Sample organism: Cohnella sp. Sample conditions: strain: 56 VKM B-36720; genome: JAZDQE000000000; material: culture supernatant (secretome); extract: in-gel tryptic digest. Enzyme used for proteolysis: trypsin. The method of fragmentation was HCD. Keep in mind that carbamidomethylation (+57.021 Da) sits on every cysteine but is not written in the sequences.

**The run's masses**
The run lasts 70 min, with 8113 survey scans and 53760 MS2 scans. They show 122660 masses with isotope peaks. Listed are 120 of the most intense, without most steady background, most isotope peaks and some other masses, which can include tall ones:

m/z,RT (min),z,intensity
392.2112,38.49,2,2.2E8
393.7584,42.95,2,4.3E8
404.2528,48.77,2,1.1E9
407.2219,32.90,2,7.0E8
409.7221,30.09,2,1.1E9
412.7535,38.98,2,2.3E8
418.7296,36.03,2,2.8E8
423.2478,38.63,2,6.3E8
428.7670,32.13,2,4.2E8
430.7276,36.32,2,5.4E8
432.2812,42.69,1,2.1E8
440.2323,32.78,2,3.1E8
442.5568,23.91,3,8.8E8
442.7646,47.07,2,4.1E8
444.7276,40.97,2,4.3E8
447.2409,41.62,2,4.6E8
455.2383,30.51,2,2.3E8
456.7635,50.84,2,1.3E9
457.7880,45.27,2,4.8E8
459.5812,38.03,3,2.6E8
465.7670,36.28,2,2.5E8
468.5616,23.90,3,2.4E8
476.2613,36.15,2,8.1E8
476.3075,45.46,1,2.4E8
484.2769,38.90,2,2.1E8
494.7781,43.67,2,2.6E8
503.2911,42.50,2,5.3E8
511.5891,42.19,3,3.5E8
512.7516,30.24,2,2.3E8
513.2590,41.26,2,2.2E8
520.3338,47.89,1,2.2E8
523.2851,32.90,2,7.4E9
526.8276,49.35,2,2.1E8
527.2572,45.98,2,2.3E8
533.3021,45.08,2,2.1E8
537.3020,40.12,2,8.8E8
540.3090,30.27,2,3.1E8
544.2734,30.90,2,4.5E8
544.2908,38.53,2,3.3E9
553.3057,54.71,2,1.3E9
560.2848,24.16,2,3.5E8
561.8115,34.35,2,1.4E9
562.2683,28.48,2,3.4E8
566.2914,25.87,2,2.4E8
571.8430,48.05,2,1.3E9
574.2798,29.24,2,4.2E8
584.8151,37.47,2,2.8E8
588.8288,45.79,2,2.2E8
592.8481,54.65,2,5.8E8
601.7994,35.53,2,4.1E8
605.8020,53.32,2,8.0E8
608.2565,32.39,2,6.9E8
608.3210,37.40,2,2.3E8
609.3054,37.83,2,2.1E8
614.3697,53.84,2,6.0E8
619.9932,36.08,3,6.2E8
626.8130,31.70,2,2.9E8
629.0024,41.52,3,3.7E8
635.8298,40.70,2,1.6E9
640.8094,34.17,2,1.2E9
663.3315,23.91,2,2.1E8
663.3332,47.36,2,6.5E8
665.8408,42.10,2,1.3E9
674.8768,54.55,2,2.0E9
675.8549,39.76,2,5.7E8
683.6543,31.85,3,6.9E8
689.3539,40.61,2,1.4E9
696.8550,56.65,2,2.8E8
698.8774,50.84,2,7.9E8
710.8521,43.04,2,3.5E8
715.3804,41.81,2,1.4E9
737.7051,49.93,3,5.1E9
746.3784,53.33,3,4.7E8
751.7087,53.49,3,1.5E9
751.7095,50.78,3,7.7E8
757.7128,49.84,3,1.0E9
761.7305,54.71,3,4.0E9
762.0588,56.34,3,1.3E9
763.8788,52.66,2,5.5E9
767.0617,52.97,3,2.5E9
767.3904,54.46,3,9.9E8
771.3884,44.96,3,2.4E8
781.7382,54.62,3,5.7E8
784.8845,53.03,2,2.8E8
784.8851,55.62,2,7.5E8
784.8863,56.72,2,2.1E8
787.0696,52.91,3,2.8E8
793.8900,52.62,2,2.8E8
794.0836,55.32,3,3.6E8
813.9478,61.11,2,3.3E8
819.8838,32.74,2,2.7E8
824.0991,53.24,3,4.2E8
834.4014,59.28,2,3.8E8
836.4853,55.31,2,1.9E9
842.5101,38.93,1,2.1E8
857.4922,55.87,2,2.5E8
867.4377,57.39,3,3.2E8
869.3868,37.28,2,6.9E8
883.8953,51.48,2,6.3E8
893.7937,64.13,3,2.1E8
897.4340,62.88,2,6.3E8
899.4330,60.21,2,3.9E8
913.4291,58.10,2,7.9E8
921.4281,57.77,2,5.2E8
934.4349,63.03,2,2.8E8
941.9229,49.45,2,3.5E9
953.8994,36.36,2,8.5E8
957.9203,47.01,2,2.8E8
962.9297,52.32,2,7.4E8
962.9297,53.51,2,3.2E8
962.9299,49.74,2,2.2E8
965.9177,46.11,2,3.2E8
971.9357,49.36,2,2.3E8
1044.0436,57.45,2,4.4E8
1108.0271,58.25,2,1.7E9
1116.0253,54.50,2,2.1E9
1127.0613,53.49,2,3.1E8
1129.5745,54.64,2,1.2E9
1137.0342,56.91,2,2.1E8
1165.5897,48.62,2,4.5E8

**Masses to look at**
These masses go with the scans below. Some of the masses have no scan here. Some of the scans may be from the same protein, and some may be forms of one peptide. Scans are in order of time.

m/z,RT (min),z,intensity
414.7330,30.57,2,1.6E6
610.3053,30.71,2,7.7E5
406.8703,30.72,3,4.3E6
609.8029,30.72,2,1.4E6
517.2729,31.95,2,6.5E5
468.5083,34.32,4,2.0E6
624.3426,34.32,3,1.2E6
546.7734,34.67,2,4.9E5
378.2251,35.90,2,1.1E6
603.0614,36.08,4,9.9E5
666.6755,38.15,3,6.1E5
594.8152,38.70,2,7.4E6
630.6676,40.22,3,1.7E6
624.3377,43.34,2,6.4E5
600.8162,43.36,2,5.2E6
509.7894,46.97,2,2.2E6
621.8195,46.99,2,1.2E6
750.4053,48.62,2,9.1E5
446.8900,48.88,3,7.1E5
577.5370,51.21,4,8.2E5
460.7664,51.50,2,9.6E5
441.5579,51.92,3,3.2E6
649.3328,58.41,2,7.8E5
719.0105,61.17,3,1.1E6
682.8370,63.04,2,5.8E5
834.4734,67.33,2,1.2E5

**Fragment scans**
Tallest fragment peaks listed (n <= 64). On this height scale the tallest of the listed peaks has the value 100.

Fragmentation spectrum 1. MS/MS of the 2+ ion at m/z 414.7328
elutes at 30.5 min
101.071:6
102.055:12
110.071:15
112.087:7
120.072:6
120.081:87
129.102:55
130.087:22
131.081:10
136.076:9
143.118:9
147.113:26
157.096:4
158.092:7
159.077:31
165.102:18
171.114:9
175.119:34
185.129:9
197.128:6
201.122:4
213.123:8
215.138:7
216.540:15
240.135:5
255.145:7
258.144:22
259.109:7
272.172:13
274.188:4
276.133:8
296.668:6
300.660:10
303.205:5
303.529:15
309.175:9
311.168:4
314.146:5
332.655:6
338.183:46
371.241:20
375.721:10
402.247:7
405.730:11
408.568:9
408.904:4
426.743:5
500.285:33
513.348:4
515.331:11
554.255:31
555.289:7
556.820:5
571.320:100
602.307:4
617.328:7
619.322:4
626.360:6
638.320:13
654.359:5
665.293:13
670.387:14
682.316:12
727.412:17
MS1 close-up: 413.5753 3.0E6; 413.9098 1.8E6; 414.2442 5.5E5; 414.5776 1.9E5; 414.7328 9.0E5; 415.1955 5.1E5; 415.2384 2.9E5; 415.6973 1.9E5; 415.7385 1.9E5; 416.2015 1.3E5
Matched peaks: 175.119 -> y_1, 272.172 -> y_2, 371.241 -> y_3, 500.285 -> y_4, 571.320 -> y_5, 670.387 -> y_6, 727.412 -> y_7, 159.077 -> b_2, 258.144 -> b_3, 158.092 -> y_1-NH3, 255.145 -> y_2-NH3, 240.135 -> b_3-H2O, 131.081 -> a_2, 405.730 -> parent-H2O 2+, 102.055 -> immonium E, 112.087 -> immonium R-NH3
Sequence: TGVAEVPR
Probability correct: 99%
Protein: Alanine--tRNA ligase (alaS, A0ABT6TIS6, Cohnella hashimotonis)

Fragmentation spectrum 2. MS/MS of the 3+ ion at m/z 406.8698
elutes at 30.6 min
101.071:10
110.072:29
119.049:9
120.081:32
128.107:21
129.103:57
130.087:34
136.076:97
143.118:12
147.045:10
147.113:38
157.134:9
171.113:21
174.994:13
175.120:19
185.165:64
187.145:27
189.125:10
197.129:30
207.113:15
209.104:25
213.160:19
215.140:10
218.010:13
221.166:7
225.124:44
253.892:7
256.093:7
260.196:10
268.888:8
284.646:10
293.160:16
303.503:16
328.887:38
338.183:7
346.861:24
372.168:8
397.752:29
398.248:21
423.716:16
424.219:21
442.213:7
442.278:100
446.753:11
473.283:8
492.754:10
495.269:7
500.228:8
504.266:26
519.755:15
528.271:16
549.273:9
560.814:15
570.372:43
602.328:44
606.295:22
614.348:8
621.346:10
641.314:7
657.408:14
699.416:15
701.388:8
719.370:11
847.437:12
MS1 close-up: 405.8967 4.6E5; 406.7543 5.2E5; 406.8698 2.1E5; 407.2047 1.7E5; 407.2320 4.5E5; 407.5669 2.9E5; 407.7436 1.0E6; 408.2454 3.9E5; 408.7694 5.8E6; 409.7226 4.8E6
Matched peaks: 147.113 -> y_1, 260.196 -> y_2, 549.273 -> y_4, 606.295 -> y_5, 719.370 -> y_6, 847.437 -> y_7, 424.219 -> y_7 2+, 492.754 -> y_8 2+, 528.271 -> y_9 2+, 372.168 -> b_3, 500.228 -> b_4, 129.103 -> y_1-H2O, 130.087 -> y_1-NH3, 519.755 -> y_9-NH3 2+, 207.113 -> a_2, 101.071 -> immonium Q, 110.072 -> immonium H, 136.076 -> immonium Y
Sequence: YAHQLGCEIK
Probability correct: 99%
Protein: Homoserine dehydrogenase (KB449_07850, A0ABT6TDU3, Cohnella hashimotonis)

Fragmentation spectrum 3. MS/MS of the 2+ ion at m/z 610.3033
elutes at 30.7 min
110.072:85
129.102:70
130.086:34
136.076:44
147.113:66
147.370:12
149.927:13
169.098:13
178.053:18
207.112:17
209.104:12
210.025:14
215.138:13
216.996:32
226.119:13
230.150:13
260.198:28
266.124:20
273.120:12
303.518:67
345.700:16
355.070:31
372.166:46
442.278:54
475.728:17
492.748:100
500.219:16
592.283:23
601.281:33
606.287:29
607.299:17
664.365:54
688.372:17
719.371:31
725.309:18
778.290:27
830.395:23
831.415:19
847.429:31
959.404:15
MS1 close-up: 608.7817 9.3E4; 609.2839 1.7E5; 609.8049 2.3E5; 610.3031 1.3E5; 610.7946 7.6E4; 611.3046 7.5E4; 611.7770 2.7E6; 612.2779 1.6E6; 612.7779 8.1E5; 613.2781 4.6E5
Matched peaks: 147.113 -> y_1, 260.198 -> y_2, 606.287 -> y_5, 719.371 -> y_6, 847.429 -> y_7, 492.748 -> y_8 2+, 372.166 -> b_3, 500.219 -> b_4, 959.404 -> b_8, 129.102 -> y_1-H2O, 130.086 -> y_1-NH3, 830.395 -> y_7-NH3, 207.112 -> a_2, 601.281 -> parent-NH3 2+, 209.104 -> AH internal, 266.124 -> HQ internal, 110.072 -> immonium H, 136.076 -> immonium Y
Sequence: YAHQLGCEIK at M+1
Probability correct: 99%
Protein: Homoserine dehydrogenase (KB449_07850, A0ABT6TDU3, Cohnella hashimotonis)

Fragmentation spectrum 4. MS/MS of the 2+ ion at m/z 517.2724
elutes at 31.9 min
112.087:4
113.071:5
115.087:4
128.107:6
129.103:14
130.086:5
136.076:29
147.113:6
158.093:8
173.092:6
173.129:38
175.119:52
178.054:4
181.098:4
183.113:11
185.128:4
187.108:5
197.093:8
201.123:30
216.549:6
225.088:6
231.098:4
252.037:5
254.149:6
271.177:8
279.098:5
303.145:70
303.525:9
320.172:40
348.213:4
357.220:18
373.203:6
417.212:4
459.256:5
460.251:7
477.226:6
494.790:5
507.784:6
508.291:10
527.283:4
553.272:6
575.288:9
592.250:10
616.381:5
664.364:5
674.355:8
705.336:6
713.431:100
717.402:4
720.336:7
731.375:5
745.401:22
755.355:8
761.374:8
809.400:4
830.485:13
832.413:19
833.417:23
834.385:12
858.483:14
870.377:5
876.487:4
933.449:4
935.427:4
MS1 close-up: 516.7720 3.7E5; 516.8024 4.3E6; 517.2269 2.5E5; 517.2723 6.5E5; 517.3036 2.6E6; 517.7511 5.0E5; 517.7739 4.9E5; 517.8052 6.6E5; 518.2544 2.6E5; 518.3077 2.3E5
Matched peaks: 175.119 -> y_1, 460.251 -> y_4, 575.288 -> y_5, 674.355 -> y_6, 761.374 -> y_7, 832.413 -> y_8, 933.449 -> y_9, 201.123 -> b_2, 158.093 -> y_1-NH3, 183.113 -> b_2-H2O, 254.149 -> b_3-H2O, 173.129 -> a_2, 112.087 -> immonium R-NH3, 833.417 -> y_8 M+1
Sequence: VTASVDAVDR at M+1
Probability correct: 99%
Protein: Alanine--tRNA ligase (alaS, A0ABT6TIS6, Cohnella hashimotonis)

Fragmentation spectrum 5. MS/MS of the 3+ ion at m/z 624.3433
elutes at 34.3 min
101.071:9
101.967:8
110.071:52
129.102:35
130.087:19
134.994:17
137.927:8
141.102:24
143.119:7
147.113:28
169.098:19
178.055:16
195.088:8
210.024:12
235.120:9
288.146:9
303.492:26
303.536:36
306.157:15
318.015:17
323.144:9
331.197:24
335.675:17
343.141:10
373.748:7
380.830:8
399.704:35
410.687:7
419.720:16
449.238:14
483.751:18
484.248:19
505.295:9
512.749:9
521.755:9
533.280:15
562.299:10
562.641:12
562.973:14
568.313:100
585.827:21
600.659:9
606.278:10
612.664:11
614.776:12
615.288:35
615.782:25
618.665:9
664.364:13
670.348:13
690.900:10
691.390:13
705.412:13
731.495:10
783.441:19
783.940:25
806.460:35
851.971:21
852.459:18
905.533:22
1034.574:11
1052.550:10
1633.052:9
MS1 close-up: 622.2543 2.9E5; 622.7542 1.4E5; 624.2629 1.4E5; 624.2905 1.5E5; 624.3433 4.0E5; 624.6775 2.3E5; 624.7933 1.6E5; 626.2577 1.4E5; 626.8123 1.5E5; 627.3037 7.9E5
Matched peaks: 147.113 -> y_1, 505.295 -> y_5, 705.412 -> y_7, 806.460 -> y_8, 905.533 -> y_9, 585.827 -> y_11 2+, 690.900 -> y_13 2+, 783.441 -> y_15 2+, 851.971 -> y_16 2+, 568.313 -> y_16 3+, 169.098 -> b_2, 306.157 -> b_3, 419.720 -> b_8 2+, 483.751 -> b_9 2+, 533.280 -> b_10 2+, 129.102 -> y_1-H2O, 130.087 -> y_1-NH3, 288.146 -> b_3-H2O, 141.102 -> a_2, 618.665 -> parent-NH3 3+, 101.071 -> immonium Q, 110.071 -> immonium H, 484.248 -> b_9 2+ M+1, 783.940 -> y_15 2+ M+1
Sequence: APHGQPLHQVTVTSGTLK
Probability correct: 99%
Protein: Alanine--tRNA ligase (alaS, A0ABT6TIS6, Cohnella hashimotonis)

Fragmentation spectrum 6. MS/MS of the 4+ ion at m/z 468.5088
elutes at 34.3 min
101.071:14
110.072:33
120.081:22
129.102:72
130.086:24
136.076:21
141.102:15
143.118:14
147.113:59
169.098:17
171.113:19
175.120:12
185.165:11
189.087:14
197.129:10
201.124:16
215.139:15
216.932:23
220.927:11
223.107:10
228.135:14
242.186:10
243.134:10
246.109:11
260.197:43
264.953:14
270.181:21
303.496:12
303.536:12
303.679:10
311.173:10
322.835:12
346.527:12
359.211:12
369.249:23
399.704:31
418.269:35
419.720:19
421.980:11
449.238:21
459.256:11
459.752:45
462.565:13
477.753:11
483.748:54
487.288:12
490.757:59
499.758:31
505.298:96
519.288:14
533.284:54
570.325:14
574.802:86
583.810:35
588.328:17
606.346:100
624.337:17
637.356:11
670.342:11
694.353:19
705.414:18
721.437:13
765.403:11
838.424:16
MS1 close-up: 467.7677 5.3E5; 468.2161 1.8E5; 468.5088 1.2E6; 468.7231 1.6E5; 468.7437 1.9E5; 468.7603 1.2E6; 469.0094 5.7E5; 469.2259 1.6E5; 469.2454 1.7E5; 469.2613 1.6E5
Same neutral mass as scan 5, in a different charge state and at about the same time. The peaks in common include scan 5's b_2, b_8 2+, b_9 2+, b_10 2+, y_1, y_5 and y_7.
Matched peaks: 147.113 -> y_1, 260.197 -> y_2, 418.269 -> y_4, 505.298 -> y_5, 606.346 -> y_6, 303.679 -> y_6 2+, 705.414 -> y_7, 169.098 -> b_2, 838.424 -> b_8, 419.720 -> b_8 2+, 483.748 -> b_9 2+, 322.835 -> b_9 3+, 533.284 -> b_10 2+, 583.810 -> b_11 2+, 129.102 -> y_1-H2O, 130.086 -> y_1-NH3, 242.186 -> y_2-H2O, 201.124 -> y_4-NH3 2+, 487.288 -> y_5-H2O, 574.802 -> b_11-H2O 2+, 624.337 -> b_12-H2O 2+, 141.102 -> a_2, 189.087 -> TS internal, 197.129 -> TL-H2O internal, 215.139 -> TL internal, 228.135 -> QV internal, 246.109 -> TSG internal, 101.071 -> immonium Q, 110.072 -> immonium H
Sequence: APHGQPLHQVTVTSGTLK
Probability correct: 99%
Protein: Alanine--tRNA ligase (alaS, A0ABT6TIS6, Cohnella hashimotonis)

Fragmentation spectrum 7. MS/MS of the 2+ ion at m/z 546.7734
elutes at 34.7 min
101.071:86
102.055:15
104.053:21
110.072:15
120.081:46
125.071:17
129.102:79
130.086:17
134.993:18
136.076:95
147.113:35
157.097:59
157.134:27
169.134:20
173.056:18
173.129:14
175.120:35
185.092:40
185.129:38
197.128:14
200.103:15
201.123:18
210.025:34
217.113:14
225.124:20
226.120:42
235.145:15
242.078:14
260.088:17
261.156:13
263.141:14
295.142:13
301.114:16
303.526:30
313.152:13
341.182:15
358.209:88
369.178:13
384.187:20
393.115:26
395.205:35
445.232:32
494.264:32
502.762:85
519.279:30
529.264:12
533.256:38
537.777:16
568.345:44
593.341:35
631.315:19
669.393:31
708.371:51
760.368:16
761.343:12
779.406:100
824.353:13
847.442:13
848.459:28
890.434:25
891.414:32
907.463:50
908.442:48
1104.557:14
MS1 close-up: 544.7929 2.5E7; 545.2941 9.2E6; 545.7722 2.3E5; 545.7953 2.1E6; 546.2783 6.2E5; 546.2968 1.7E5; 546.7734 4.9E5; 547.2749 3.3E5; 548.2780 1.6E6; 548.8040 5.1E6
Matched peaks: 147.113 -> y_1, 261.156 -> y_2, 358.209 -> y_3, 568.345 -> y_5, 669.393 -> y_6, 173.056 -> b_2, 260.088 -> b_3, 129.102 -> y_1-H2O, 130.086 -> y_1-NH3, 341.182 -> y_3-NH3, 242.078 -> b_3-H2O, 136.076 -> immonium Y
Sequence: DGSYTPLPNK at M+1
Probability correct: 99%
Protein: Alanine--tRNA ligase (alaS, A0ABT6TIS6, Cohnella hashimotonis)

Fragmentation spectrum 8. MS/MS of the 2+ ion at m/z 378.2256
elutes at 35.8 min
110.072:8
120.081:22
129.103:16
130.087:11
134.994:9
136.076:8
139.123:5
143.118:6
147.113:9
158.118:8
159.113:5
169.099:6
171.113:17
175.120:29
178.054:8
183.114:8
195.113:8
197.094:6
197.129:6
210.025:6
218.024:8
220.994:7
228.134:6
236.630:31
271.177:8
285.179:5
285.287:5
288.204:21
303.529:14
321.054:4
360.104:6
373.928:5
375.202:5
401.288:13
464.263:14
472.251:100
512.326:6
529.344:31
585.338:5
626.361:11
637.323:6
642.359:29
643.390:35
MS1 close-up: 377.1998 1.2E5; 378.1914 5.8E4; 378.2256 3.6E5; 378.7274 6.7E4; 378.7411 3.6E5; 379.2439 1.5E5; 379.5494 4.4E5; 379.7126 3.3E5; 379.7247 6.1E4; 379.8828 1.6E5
Matched peaks: 175.120 -> y_1, 375.202 -> y_3, 472.251 -> y_4, 236.630 -> y_4 2+, 585.338 -> y_5, 642.359 -> y_6, 171.113 -> b_2, 143.118 -> a_2
Sequence: IGIPAER
Probability correct: 65%
Alternative assignments: IGLPAER (confidence 30%)
Mass alone cannot separate the I and L versions.
Protein: Alanine--tRNA ligase (alaS, A0ABT6TIS6, Cohnella hashimotonis)

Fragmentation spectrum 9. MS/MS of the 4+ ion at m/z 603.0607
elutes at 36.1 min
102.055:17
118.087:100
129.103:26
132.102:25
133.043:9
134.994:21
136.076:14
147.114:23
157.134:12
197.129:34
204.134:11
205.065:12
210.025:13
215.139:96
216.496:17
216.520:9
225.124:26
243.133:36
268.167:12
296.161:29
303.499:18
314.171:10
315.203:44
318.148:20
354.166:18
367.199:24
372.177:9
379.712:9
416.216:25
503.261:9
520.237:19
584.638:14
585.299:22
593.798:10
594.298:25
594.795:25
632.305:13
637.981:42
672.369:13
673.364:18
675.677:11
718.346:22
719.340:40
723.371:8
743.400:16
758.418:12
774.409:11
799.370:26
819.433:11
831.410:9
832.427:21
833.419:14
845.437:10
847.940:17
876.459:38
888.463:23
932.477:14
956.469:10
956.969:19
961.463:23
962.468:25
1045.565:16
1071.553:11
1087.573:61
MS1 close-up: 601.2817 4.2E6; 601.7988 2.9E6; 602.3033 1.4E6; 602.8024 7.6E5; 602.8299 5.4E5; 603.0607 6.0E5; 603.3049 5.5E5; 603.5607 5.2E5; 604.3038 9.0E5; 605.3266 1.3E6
Matched peaks: 147.114 -> y_1, 315.203 -> y_3, 672.369 -> y_7, 743.400 -> y_8, 819.433 -> y_18 2+, 847.940 -> y_19 2+, 876.459 -> y_20 2+, 584.638 -> y_20 3+, 956.469 -> y_21 2+, 637.981 -> y_21 3+, 675.677 -> y_22 3+, 243.133 -> b_2, 314.171 -> b_3, 129.103 -> y_1-H2O, 225.124 -> b_2-H2O, 296.161 -> b_3-H2O, 367.199 -> b_4-H2O, 102.055 -> a_1, 215.139 -> a_2, 133.043 -> immonium C(cam), 956.969 -> y_21 2+ M+1
Sequence: ELAAICGGGGGGKPELAQAGGKDPAK
Probability correct: 90%
Protein: Alanine--tRNA ligase (alaS, A0ABT6TIS6, Cohnella hashimotonis)

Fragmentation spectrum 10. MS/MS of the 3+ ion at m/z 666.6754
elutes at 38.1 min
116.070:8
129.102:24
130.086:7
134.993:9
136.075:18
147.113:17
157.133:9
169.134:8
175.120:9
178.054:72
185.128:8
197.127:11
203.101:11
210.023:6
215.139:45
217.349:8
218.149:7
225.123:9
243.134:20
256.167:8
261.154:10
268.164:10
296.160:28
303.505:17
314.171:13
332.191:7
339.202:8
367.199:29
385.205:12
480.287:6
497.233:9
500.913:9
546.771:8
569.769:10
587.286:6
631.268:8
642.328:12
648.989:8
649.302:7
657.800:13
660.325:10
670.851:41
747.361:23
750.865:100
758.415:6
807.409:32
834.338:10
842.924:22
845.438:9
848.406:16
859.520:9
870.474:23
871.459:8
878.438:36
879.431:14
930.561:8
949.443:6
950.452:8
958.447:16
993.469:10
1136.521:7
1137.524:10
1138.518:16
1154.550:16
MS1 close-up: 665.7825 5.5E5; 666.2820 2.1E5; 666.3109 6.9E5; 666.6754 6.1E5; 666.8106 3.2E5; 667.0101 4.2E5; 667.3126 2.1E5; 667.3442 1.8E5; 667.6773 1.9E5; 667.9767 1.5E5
Against scan 9, this peptide measures about 411.21 Da lighter. The peaks in common include that scan's b_2, b_3 and y_1. Shifted by that mass, divided by the ion's charge: scan 9's y_7 to 261.154 (y_3 here), y_8 to 332.191 (y_4 here), y_19 2+ to 642.328 (y_15 2+ here), y_20 2+ to 670.851 (y_16 2+ here), y_21 2+ to 750.865 (y_17 2+ here).
Matched peaks: 147.113 -> y_1, 261.154 -> y_3, 332.191 -> y_4, 870.474 -> y_9, 642.328 -> y_15 2+, 670.851 -> y_16 2+, 750.865 -> y_17 2+, 807.409 -> y_18 2+, 842.924 -> y_19 2+, 878.438 -> y_20 2+, 243.134 -> b_2, 314.171 -> b_3, 385.205 -> b_4, 129.102 -> y_1-H2O, 130.086 -> y_1-NH3, 225.123 -> b_2-H2O, 296.160 -> b_3-H2O, 367.199 -> b_4-H2O, 480.287 -> b_5-H2O, 215.139 -> a_2, 157.133 -> LA-CO internal, 185.128 -> LA internal, 256.167 -> LAA internal
Sequence: ELAAICGGGGGGKPELAQAGGK
Probability correct: 60%
Alternative assignments: EIAAICGGGGGGKPELAQAGGK (confidence 30%)
Mass alone cannot separate the I and L versions.
Protein: Alanine--tRNA ligase (alaS, A0ABT6TIS6, Cohnella hashimotonis)

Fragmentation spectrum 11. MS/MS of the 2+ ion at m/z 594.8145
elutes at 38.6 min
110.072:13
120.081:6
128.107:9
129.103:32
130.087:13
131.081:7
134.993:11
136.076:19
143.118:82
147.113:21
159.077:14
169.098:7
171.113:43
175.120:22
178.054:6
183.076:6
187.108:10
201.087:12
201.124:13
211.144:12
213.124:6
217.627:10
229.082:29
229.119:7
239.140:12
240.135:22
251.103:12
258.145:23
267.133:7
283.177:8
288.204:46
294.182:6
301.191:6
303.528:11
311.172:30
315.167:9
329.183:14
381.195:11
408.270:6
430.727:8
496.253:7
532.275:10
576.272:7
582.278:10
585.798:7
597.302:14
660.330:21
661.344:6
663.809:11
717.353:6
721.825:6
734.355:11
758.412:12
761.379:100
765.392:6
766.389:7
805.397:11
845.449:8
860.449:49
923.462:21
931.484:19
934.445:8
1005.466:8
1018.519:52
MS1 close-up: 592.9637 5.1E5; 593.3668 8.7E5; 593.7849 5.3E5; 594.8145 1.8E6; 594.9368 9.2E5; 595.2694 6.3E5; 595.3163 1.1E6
Matched peaks: 175.120 -> y_1, 288.204 -> y_2, 532.275 -> y_4, 660.330 -> y_5, 761.379 -> y_6, 381.195 -> y_6 2+, 860.449 -> y_7, 430.727 -> y_7 2+, 931.484 -> y_8, 1018.519 -> y_9, 171.113 -> b_2, 258.145 -> b_3, 329.183 -> b_4, 240.135 -> b_3-H2O, 311.172 -> b_4-H2O, 143.118 -> a_2, 131.081 -> SA-CO internal, 159.077 -> SA internal, 201.124 -> IS internal, 229.119 -> DI internal
Sequence: GISAVTQEDIR
Probability correct: 99%
Protein: Homoserine dehydrogenase (KB449_07850, A0ABT6TDU3, Cohnella hashimotonis)

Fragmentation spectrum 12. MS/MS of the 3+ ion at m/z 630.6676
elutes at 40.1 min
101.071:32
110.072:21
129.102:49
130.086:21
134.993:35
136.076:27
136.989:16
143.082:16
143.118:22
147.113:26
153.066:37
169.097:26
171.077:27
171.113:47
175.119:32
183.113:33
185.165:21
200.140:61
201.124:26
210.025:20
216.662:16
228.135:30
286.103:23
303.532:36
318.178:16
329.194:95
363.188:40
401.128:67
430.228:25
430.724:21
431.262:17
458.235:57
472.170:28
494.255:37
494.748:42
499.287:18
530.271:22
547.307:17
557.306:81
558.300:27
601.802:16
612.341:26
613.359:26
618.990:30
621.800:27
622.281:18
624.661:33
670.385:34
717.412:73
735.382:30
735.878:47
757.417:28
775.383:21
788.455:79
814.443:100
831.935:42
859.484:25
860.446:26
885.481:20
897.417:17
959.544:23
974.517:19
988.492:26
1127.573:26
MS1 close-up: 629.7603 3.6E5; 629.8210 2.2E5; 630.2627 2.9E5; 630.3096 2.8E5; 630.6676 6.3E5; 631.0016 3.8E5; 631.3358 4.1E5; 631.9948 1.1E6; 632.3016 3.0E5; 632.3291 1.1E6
Matched peaks: 175.119 -> y_1, 329.194 -> y_3, 458.235 -> y_4, 557.306 -> y_5, 670.385 -> y_6, 757.417 -> y_7, 814.443 -> y_8, 885.481 -> y_9, 1127.573 -> y_11, 775.383 -> y_15 2+, 831.935 -> y_16 2+, 228.135 -> b_2, 430.228 -> b_8-H2O 2+, 430.724 -> b_8-NH3 2+, 988.492 -> b_9-NH3, 494.255 -> b_9-H2O 2+, 494.748 -> b_9-NH3 2+, 530.271 -> b_10-NH3 2+, 601.802 -> b_12-H2O 2+, 101.071 -> a_1, 200.140 -> a_2, 624.661 -> parent-H2O 3+, 143.118 -> LG-CO internal, 171.113 -> LG internal, 183.113 -> SL-H2O internal, 201.124 -> SL internal, 110.072 -> immonium H
Sequence: QVLGEHVNQAGSLVEPGR
Probability correct: 99%
Protein: Alanine--tRNA ligase (alaS, A0ABT6TIS6, Cohnella hashimotonis)

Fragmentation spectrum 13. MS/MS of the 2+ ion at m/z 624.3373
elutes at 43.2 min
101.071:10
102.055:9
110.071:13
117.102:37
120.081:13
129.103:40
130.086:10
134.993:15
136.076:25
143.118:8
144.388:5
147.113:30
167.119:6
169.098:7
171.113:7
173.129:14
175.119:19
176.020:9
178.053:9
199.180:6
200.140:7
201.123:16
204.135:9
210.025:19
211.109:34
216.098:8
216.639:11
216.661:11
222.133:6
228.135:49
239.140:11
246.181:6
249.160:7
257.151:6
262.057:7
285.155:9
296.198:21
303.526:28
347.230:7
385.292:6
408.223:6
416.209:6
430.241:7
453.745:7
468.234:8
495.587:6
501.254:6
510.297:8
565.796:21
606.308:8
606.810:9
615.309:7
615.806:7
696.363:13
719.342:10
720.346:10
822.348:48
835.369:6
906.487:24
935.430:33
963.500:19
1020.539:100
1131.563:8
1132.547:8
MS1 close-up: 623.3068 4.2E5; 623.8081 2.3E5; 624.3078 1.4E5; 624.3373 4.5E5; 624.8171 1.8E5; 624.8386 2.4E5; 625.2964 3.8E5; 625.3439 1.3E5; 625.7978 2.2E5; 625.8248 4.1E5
Matched peaks: 147.113 -> y_1, 246.181 -> y_2, 347.230 -> y_3, 510.297 -> y_4, 696.363 -> y_6, 906.487 -> y_8, 453.745 -> y_8 2+, 963.500 -> y_9, 1020.539 -> y_10, 228.135 -> b_2, 285.155 -> b_3, 129.103 -> y_1-H2O, 130.086 -> y_1-NH3, 1131.563 -> y_11-NH3, 565.796 -> y_11-H2O 2+, 211.109 -> b_2-NH3, 200.140 -> a_2, 101.071 -> immonium Q, 136.076 -> immonium Y
Sequence: VQGGPLADYTVK
Probability correct: 99%
Protein: Alanine--tRNA ligase (alaS, A0ABT6TIS6, Cohnella hashimotonis)

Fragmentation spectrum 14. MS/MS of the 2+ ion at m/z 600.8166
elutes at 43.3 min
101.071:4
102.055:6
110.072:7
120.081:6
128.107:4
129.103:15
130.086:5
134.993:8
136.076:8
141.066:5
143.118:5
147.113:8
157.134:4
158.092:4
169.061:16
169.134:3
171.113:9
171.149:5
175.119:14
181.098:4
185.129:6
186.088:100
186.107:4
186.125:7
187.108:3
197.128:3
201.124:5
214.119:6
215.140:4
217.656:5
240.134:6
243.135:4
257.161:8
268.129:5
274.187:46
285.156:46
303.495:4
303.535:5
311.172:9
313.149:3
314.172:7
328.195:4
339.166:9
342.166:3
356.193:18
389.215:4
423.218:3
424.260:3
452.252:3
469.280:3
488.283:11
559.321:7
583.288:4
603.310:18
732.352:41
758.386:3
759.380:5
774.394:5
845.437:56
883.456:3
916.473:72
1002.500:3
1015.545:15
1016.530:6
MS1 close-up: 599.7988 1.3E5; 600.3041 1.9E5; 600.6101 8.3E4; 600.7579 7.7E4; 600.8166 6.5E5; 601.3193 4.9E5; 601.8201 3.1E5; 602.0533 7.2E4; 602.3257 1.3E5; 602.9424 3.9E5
Matched peaks: 175.119 -> y_1, 274.187 -> y_2, 389.215 -> y_3, 488.283 -> y_4, 603.310 -> y_5, 732.352 -> y_6, 845.437 -> y_7, 423.218 -> y_7 2+, 916.473 -> y_8, 1015.545 -> y_9, 186.088 -> b_2, 285.156 -> b_3, 356.193 -> b_4, 469.280 -> b_5, 169.061 -> b_2-NH3, 268.129 -> b_3-NH3, 339.166 -> b_4-NH3, 452.252 -> b_5-NH3, 158.092 -> a_2, 257.161 -> a_3, 143.118 -> VA-CO internal, 157.134 -> AL-CO internal, 171.113 -> VA internal, 185.129 -> AL internal, 186.125 -> NV-CO internal, 214.119 -> NV internal, 215.140 -> LE-CO internal, 243.135 -> LE internal, 314.172 -> ALE internal, 102.055 -> immonium E
Sequence: ANVALEDVDVR
Probability correct: 99%
Protein: Homoserine dehydrogenase (KB449_07850, A0ABT6TDU3, Cohnella hashimotonis)

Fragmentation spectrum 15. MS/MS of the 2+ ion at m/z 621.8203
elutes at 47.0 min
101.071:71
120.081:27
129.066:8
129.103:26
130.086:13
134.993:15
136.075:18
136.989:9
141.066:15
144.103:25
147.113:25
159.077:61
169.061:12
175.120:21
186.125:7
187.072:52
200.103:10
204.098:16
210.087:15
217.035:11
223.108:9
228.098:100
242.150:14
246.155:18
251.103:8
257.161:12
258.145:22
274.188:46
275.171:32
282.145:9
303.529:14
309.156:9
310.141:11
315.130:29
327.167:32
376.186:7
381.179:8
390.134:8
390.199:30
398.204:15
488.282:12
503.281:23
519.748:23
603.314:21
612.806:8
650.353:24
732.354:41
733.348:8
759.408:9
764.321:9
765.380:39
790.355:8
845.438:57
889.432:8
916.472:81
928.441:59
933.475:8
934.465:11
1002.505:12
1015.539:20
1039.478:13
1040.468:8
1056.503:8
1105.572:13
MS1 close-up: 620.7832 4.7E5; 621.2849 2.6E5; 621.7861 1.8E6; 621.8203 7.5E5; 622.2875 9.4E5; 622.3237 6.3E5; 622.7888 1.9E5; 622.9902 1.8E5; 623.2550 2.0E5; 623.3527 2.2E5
Against scan 14, the neutral mass is about 42.01 Da heavier. The peaks in common include that scan's y_1, y_2, y_4, y_5, y_6, y_7, y_8 and y_9. Shifted by that mass: scan 14's b_2 to 228.098, b_3 to 327.167, b_4 to 398.204.
Matched peaks: 175.120 -> y_1, 274.188 -> y_2, 488.282 -> y_4, 603.314 -> y_5, 732.354 -> y_6, 845.438 -> y_7, 916.472 -> y_8, 1015.539 -> y_9, 228.098 -> b_2, 327.167 -> b_3, 398.204 -> b_4, 257.161 -> y_2-NH3, 210.087 -> b_2-H2O, 309.156 -> b_3-H2O, 310.141 -> b_3-NH3, 381.179 -> b_4-NH3, 200.103 -> a_2
Sequence: [Acetyl]-ANVALEDVDVR
Probability correct: 60%
Protein: Homoserine dehydrogenase (KB449_07850, A0ABT6TDU3, Cohnella hashimotonis), if the peptide is right

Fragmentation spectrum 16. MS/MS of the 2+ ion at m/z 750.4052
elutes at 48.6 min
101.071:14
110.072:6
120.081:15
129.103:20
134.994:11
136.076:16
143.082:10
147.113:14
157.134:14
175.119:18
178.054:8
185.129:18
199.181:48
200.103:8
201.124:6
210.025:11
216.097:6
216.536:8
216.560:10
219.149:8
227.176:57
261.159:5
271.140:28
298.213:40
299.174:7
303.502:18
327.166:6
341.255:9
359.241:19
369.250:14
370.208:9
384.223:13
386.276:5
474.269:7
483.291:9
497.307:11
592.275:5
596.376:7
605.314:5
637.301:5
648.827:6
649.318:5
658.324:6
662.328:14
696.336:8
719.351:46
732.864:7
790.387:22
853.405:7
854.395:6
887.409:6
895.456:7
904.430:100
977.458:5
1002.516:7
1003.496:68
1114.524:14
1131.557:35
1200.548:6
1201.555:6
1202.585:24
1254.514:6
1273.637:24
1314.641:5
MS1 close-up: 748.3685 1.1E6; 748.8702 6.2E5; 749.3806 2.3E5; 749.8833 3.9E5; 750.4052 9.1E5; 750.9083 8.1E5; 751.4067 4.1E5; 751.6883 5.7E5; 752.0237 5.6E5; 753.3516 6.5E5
Matched peaks: 175.119 -> y_1, 359.241 -> y_3, 474.269 -> y_4, 605.314 -> y_5, 662.328 -> y_6, 719.351 -> y_7, 790.387 -> y_8, 904.430 -> y_9, 1003.496 -> y_10, 1131.557 -> y_11, 1202.585 -> y_12, 1273.637 -> y_13, 227.176 -> b_2, 298.213 -> b_3, 369.250 -> b_4, 497.307 -> b_5, 596.376 -> b_6, 887.409 -> y_9-NH3, 1114.524 -> y_11-NH3, 199.181 -> a_2, 341.255 -> a_4, 143.082 -> AA internal, 157.134 -> LA-CO internal, 185.129 -> LA internal, 200.103 -> AQ internal, 271.140 -> AAQ internal, 299.174 -> AQV internal, 370.208 -> AAQV internal, 384.223 -> LAAQ internal, 101.071 -> immonium Q
Sequence: LLAAQVNAGGMDALR
Probability correct: 99%
Protein: a variant or close relative of Alanine--tRNA ligase (alaS, A0ABT6TIS6, Cohnella hashimotonis)

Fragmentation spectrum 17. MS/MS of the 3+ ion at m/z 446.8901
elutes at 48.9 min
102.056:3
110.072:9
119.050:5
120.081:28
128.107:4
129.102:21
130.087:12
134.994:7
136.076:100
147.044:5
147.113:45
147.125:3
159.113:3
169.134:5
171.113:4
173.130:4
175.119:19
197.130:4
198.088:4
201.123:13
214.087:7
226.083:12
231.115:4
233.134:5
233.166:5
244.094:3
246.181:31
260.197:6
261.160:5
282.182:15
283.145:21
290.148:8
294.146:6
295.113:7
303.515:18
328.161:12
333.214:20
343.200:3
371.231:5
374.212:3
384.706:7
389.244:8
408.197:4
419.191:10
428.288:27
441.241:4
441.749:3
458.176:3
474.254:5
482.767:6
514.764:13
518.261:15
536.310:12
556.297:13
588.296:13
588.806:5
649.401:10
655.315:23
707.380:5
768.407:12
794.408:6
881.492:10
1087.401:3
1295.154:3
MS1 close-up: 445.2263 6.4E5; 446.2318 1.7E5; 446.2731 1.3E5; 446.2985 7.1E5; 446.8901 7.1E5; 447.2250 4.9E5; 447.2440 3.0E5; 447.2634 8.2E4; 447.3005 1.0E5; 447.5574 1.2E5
Matched peaks: 175.119 -> y_1, 290.148 -> y_2, 419.191 -> y_3, 518.261 -> y_4, 655.315 -> y_5, 328.161 -> y_5 2+, 768.407 -> y_6, 384.706 -> y_6 2+, 881.492 -> y_7, 441.241 -> y_7 2+, 514.764 -> y_8 2+, 588.296 -> y_9 2+, 458.176 -> b_3, 482.767 -> y_8-CH4SO 2+, 556.297 -> y_9-CH4SO 2+, 283.145 -> a_2, 295.113 -> FM[Oxidation] internal, 374.212 -> M[Oxidation]LL internal, 408.197 -> FM[Oxidation]L internal, 102.056 -> immonium E, 110.072 -> immonium H, 120.081 -> immonium F, 136.076 -> immonium Y
Sequence: YFM[Oxidation]LLHVEDR
Probability correct: 99%
Protein: Homoserine dehydrogenase (KB449_07850, A0ABT6TDU3, Cohnella hashimotonis)

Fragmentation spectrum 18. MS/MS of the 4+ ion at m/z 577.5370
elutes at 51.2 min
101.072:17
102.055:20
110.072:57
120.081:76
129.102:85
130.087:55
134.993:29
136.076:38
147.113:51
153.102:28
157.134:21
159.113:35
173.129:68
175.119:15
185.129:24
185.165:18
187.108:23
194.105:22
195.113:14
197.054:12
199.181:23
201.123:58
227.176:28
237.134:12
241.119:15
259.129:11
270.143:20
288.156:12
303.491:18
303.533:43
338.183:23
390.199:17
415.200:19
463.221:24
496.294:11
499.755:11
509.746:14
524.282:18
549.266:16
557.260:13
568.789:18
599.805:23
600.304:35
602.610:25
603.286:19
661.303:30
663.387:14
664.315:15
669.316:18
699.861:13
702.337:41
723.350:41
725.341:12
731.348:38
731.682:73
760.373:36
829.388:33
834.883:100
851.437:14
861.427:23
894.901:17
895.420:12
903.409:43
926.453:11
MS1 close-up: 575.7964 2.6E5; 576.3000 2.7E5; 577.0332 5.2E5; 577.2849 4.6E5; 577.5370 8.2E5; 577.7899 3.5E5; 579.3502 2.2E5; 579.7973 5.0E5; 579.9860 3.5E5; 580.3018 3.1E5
Matched peaks: 147.113 -> y_1, 390.199 -> y_3, 723.350 -> y_5, 851.437 -> y_6, 499.755 -> y_7 2+, 599.805 -> y_9 2+, 664.315 -> y_10 2+, 834.883 -> y_13 2+, 903.409 -> y_14 2+, 602.610 -> y_14 3+, 669.316 -> y_16 3+, 702.337 -> y_17 3+, 731.348 -> y_18 3+, 201.123 -> b_2, 129.102 -> y_1-H2O, 130.087 -> y_1-NH3, 259.129 -> y_2-NH3, 894.901 -> y_14-NH3 2+, 173.129 -> a_2, 159.113 -> SV-CO internal, 187.108 -> SV internal, 237.134 -> VH internal, 270.143 -> SVT-H2O internal, 288.156 -> SVT internal, 338.183 -> TVH internal, 102.055 -> immonium E, 110.072 -> immonium H, 120.081 -> immonium F, 600.304 -> y_9 2+ M+1, 731.682 -> y_18 3+ M+1
Sequence: LSVTVHPEDEEAFKFWNEK at M+2
Probability correct: 99%
Protein: Alanine--tRNA ligase (alaS, A0ABT6TIS6, Cohnella hashimotonis)

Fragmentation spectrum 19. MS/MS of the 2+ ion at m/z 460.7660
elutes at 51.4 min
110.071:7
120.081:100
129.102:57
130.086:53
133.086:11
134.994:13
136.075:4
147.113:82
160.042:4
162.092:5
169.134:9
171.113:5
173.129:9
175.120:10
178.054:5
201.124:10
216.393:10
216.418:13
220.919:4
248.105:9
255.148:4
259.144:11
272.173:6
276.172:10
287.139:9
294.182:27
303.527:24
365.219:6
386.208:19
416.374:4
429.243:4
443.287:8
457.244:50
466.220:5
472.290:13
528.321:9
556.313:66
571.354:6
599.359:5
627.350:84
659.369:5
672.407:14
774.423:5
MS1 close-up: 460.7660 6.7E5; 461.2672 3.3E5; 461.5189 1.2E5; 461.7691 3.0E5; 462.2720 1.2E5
Matched peaks: 147.113 -> y_1, 294.182 -> y_2, 365.219 -> y_3, 556.313 -> b_6, 627.350 -> b_7, 774.423 -> b_8, 129.102 -> y_1-H2O, 130.086 -> y_1-NH3, 276.172 -> y_2-H2O, 120.081 -> immonium F
Sequence: KIAGADAFK
Probability correct: 30%
Protein: Alanine--tRNA ligase (alaS, A0ABT6TIS6, Cohnella hashimotonis), if the peptide is right

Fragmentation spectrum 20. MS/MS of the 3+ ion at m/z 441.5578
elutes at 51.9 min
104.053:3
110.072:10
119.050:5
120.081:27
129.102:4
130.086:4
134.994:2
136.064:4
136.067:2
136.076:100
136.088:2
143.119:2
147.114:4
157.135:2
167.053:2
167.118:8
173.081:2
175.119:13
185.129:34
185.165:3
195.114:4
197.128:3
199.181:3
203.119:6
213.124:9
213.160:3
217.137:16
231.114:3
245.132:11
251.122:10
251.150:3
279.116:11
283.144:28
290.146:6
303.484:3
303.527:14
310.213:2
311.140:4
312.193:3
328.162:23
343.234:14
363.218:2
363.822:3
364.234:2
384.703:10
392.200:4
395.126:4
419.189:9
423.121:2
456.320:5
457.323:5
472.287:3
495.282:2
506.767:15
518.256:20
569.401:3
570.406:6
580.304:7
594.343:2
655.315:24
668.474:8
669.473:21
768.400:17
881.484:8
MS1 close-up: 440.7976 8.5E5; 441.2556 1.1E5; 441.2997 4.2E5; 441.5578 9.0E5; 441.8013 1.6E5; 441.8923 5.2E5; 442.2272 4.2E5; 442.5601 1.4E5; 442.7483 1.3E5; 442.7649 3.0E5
Relative to scan 17, the neutral mass is about 16.00 Da lighter. The peaks in common include scan 17's y_2, y_3, y_4, y_5, y_5 2+, y_6, y_6 2+ and y_7. Moved by the same mass, divided by the ion's charge: scan 17's y_8 2+ to 506.767, y_9 2+ to 580.304.
Matched peaks: 175.119 -> y_1, 290.146 -> y_2, 419.189 -> y_3, 518.256 -> y_4, 655.315 -> y_5, 328.162 -> y_5 2+, 768.400 -> y_6, 384.703 -> y_6 2+, 881.484 -> y_7, 506.767 -> y_8 2+, 580.304 -> y_9 2+, 311.140 -> b_2, 251.122 -> y_4-NH3 2+, 283.144 -> a_2, 217.137 -> ML-CO internal, 245.132 -> ML internal, 251.150 -> LH internal, 279.116 -> FM internal, 364.234 -> LLH internal, 392.200 -> FML internal, 104.053 -> immonium M, 110.072 -> immonium H, 120.081 -> immonium F, 136.076 -> immonium Y
Sequence: YFMLLHVEDR
Probability correct: 99%
Protein: Homoserine dehydrogenase (KB449_07850, A0ABT6TDU3, Cohnella hashimotonis)

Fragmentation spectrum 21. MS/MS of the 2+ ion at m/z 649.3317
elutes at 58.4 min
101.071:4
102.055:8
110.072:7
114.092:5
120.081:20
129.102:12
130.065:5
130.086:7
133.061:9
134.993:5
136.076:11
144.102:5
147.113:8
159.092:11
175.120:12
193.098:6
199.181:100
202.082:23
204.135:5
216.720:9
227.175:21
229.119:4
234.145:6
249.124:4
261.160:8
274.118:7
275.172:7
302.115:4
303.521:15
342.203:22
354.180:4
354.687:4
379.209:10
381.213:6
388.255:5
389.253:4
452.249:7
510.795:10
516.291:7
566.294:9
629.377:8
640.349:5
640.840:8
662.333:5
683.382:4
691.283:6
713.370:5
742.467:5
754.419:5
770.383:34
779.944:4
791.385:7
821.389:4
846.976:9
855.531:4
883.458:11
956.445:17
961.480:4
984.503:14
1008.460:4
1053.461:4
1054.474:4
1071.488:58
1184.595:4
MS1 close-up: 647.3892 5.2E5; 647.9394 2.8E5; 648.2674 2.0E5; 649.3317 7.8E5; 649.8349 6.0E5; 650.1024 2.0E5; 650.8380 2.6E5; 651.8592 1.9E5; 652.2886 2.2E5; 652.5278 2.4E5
Matched peaks: 147.113 -> y_1, 234.145 -> y_2, 381.213 -> y_3, 452.249 -> y_4, 566.294 -> y_5, 770.383 -> y_7, 1071.488 -> y_9, 227.175 -> b_2, 342.203 -> b_3, 129.102 -> y_1-H2O, 130.086 -> y_1-NH3, 199.181 -> a_2, 229.119 -> ID internal, 274.118 -> DW-CO internal, 302.115 -> DW internal, 120.081 -> immonium F, 159.092 -> immonium W
Sequence: LIDWGFNAFSK
Probability correct: 99%
Protein: Golvesin/Xly CBD-like domain-containing protein (KB449_15185, A0ABT6TIA7, Cohnella hashimotonis)

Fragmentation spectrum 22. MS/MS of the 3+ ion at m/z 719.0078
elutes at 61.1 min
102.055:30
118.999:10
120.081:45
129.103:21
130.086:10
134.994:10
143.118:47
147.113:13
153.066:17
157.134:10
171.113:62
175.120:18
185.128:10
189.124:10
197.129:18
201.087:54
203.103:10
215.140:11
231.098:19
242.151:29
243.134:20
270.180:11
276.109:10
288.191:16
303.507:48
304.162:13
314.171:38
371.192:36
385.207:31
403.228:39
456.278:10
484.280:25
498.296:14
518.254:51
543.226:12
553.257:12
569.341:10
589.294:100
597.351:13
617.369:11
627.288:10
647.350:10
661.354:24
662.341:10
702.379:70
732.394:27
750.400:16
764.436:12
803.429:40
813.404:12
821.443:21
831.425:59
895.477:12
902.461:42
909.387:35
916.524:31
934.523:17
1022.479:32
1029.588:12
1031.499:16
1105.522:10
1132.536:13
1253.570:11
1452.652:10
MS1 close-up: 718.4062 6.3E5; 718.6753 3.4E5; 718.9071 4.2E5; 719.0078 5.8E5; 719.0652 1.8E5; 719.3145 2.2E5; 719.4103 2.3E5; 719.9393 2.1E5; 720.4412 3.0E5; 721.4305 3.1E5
Matched peaks: 175.120 -> y_1, 304.162 -> y_2, 403.228 -> y_3, 518.254 -> y_4, 589.294 -> y_5, 702.379 -> y_6, 831.425 -> y_7, 902.461 -> y_8, 1031.499 -> y_9, 1132.536 -> y_10, 909.387 -> b_8, 1022.479 -> b_9, 1452.652 -> b_13, 813.404 -> y_7-H2O, 1105.522 -> b_10-H2O, 553.257 -> b_10-H2O 2+, 242.151 -> GAI internal, 314.171 -> AEL internal, 385.207 -> AELA internal, 102.055 -> immonium E, 120.081 -> immonium F
Sequence: FDFSHFGAITEAELADVER at M+1
Probability correct: 99%
Protein: Alanine--tRNA ligase (alaS, A0ABT6TIS6, Cohnella hashimotonis)

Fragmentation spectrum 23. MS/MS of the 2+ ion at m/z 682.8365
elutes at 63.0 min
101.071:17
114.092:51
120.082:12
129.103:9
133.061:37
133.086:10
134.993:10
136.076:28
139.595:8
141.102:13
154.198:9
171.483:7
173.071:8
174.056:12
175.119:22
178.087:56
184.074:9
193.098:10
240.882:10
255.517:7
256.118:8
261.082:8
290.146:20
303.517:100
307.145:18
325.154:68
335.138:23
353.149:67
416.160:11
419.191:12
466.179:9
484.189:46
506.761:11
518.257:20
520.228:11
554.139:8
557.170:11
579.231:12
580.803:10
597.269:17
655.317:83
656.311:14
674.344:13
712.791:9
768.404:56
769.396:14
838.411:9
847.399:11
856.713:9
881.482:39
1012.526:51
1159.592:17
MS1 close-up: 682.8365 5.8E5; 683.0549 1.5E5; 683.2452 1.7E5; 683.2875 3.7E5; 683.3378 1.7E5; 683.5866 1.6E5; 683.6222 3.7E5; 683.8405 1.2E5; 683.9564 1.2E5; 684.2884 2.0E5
Compared with scan 20, the neutral mass is about 42.01 Da heavier. The peaks in common include that scan's y_1, y_2, y_3, y_4, y_5, y_6, y_7 and y_8 2+. Moved by the same mass: scan 20's b_2 to 353.149.
Matched peaks: 175.119 -> y_1, 290.146 -> y_2, 419.191 -> y_3, 518.257 -> y_4, 655.317 -> y_5, 768.404 -> y_6, 881.482 -> y_7, 1012.526 -> y_8, 506.761 -> y_8 2+, 1159.592 -> y_9, 353.149 -> b_2, 484.189 -> b_3, 597.269 -> b_4, 335.138 -> b_2-H2O, 466.179 -> b_3-H2O, 178.087 -> a_1, 325.154 -> a_2, 120.082 -> immonium F, 136.076 -> immonium Y
Sequence: [Acetyl]-YFMLLHVEDR
Probability correct: 85%
Protein: Homoserine dehydrogenase (KB449_07850, A0ABT6TDU3, Cohnella hashimotonis)

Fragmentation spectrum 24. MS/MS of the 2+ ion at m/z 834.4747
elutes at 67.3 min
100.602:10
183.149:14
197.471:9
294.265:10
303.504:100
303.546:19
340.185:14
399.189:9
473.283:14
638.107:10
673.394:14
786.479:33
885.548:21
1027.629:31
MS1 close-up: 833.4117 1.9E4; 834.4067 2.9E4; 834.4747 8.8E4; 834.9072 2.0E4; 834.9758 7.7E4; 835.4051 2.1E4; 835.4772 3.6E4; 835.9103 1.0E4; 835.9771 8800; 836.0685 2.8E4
Matched peaks: 473.283 -> y_4, 673.394 -> y_6, 786.479 -> y_7, 885.548 -> y_8, 1027.629 -> y_10, 399.189 -> b_4, 340.185 -> PLE internal
Sequence: SVDPLEAAVLSIGQIR
Probability correct: 90%
Protein: Amidohydrolase (KB449_15855, A0ABT6TI24, Cohnella hashimotonis)

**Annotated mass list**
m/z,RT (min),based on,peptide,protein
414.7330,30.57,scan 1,TGVAEVPR,alaS
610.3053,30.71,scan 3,YAHQLGCEIK at M+1,Homoserine dehydrogenase (A0ABT6TDU3)
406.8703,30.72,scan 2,YAHQLGCEIK,Homoserine dehydrogenase (A0ABT6TDU3)
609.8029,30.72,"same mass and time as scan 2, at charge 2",YAHQLGCEIK,Homoserine dehydrogenase (A0ABT6TDU3)
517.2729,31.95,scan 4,VTASVDAVDR at M+1,alaS
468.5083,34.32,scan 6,APHGQPLHQVTVTSGTLK,alaS
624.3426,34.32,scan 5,APHGQPLHQVTVTSGTLK,alaS
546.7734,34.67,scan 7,DGSYTPLPNK at M+1,alaS
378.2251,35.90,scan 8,IGIPAER (I or L uncertain),alaS
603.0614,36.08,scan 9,ELAAICGGGGGGKPELAQAGGKDPAK,alaS
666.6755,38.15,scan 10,ELAAICGGGGGGKPELAQAGGK (I or L uncertain),alaS
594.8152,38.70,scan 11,GISAVTQEDIR,Homoserine dehydrogenase (A0ABT6TDU3)
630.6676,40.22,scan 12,QVLGEHVNQAGSLVEPGR,alaS
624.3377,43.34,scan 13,VQGGPLADYTVK,alaS
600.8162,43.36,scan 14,ANVALEDVDVR,Homoserine dehydrogenase (A0ABT6TDU3)
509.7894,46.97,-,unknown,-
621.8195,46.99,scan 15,[Acetyl]-ANVALEDVDVR (uncertain),"Homoserine dehydrogenase (A0ABT6TDU3), if the peptide is right"
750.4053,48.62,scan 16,LLAAQVNAGGMDALR,a variant or close relative of alaS
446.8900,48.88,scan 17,YFM[Oxidation]LLHVEDR,Homoserine dehydrogenase (A0ABT6TDU3)
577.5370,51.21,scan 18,LSVTVHPEDEEAFKFWNEK at M+2,alaS
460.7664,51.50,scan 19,KIAGADAFK (only a guess),"alaS, if the peptide is right"
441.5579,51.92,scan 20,YFMLLHVEDR,Homoserine dehydrogenase (A0ABT6TDU3)
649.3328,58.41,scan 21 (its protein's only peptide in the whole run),LIDWGFNAFSK,Golvesin/Xly CBD-like domain-containing protein (A0ABT6TIA7) (rests on one peptide)
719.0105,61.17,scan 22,FDFSHFGAITEAELADVER at M+1,alaS
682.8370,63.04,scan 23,[Acetyl]-YFMLLHVEDR,Homoserine dehydrogenase (A0ABT6TDU3)
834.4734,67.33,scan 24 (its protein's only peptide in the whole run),SVDPLEAAVLSIGQIR,Amidohydrolase (A0ABT6TI24) (rests on one peptide)

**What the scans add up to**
- Scans 1, 4, 5, 6, 7, 8, 9, 10, 12, 13, 16, 18 and 22: 12 peptides of Alanine--tRNA ligase (alaS, A0ABT6TIS6, Cohnella hashimotonis) or of its close relatives. Scan 19 may belong here too.
- Scans 2, 3, 11, 14, 17, 20 and 23: 4 peptides of Homoserine dehydrogenase (KB449_07850, A0ABT6TDU3, Cohnella hashimotonis). These scans cover residues 216-247 and 349-358 of its 428 residues. Scan 15 may belong here too.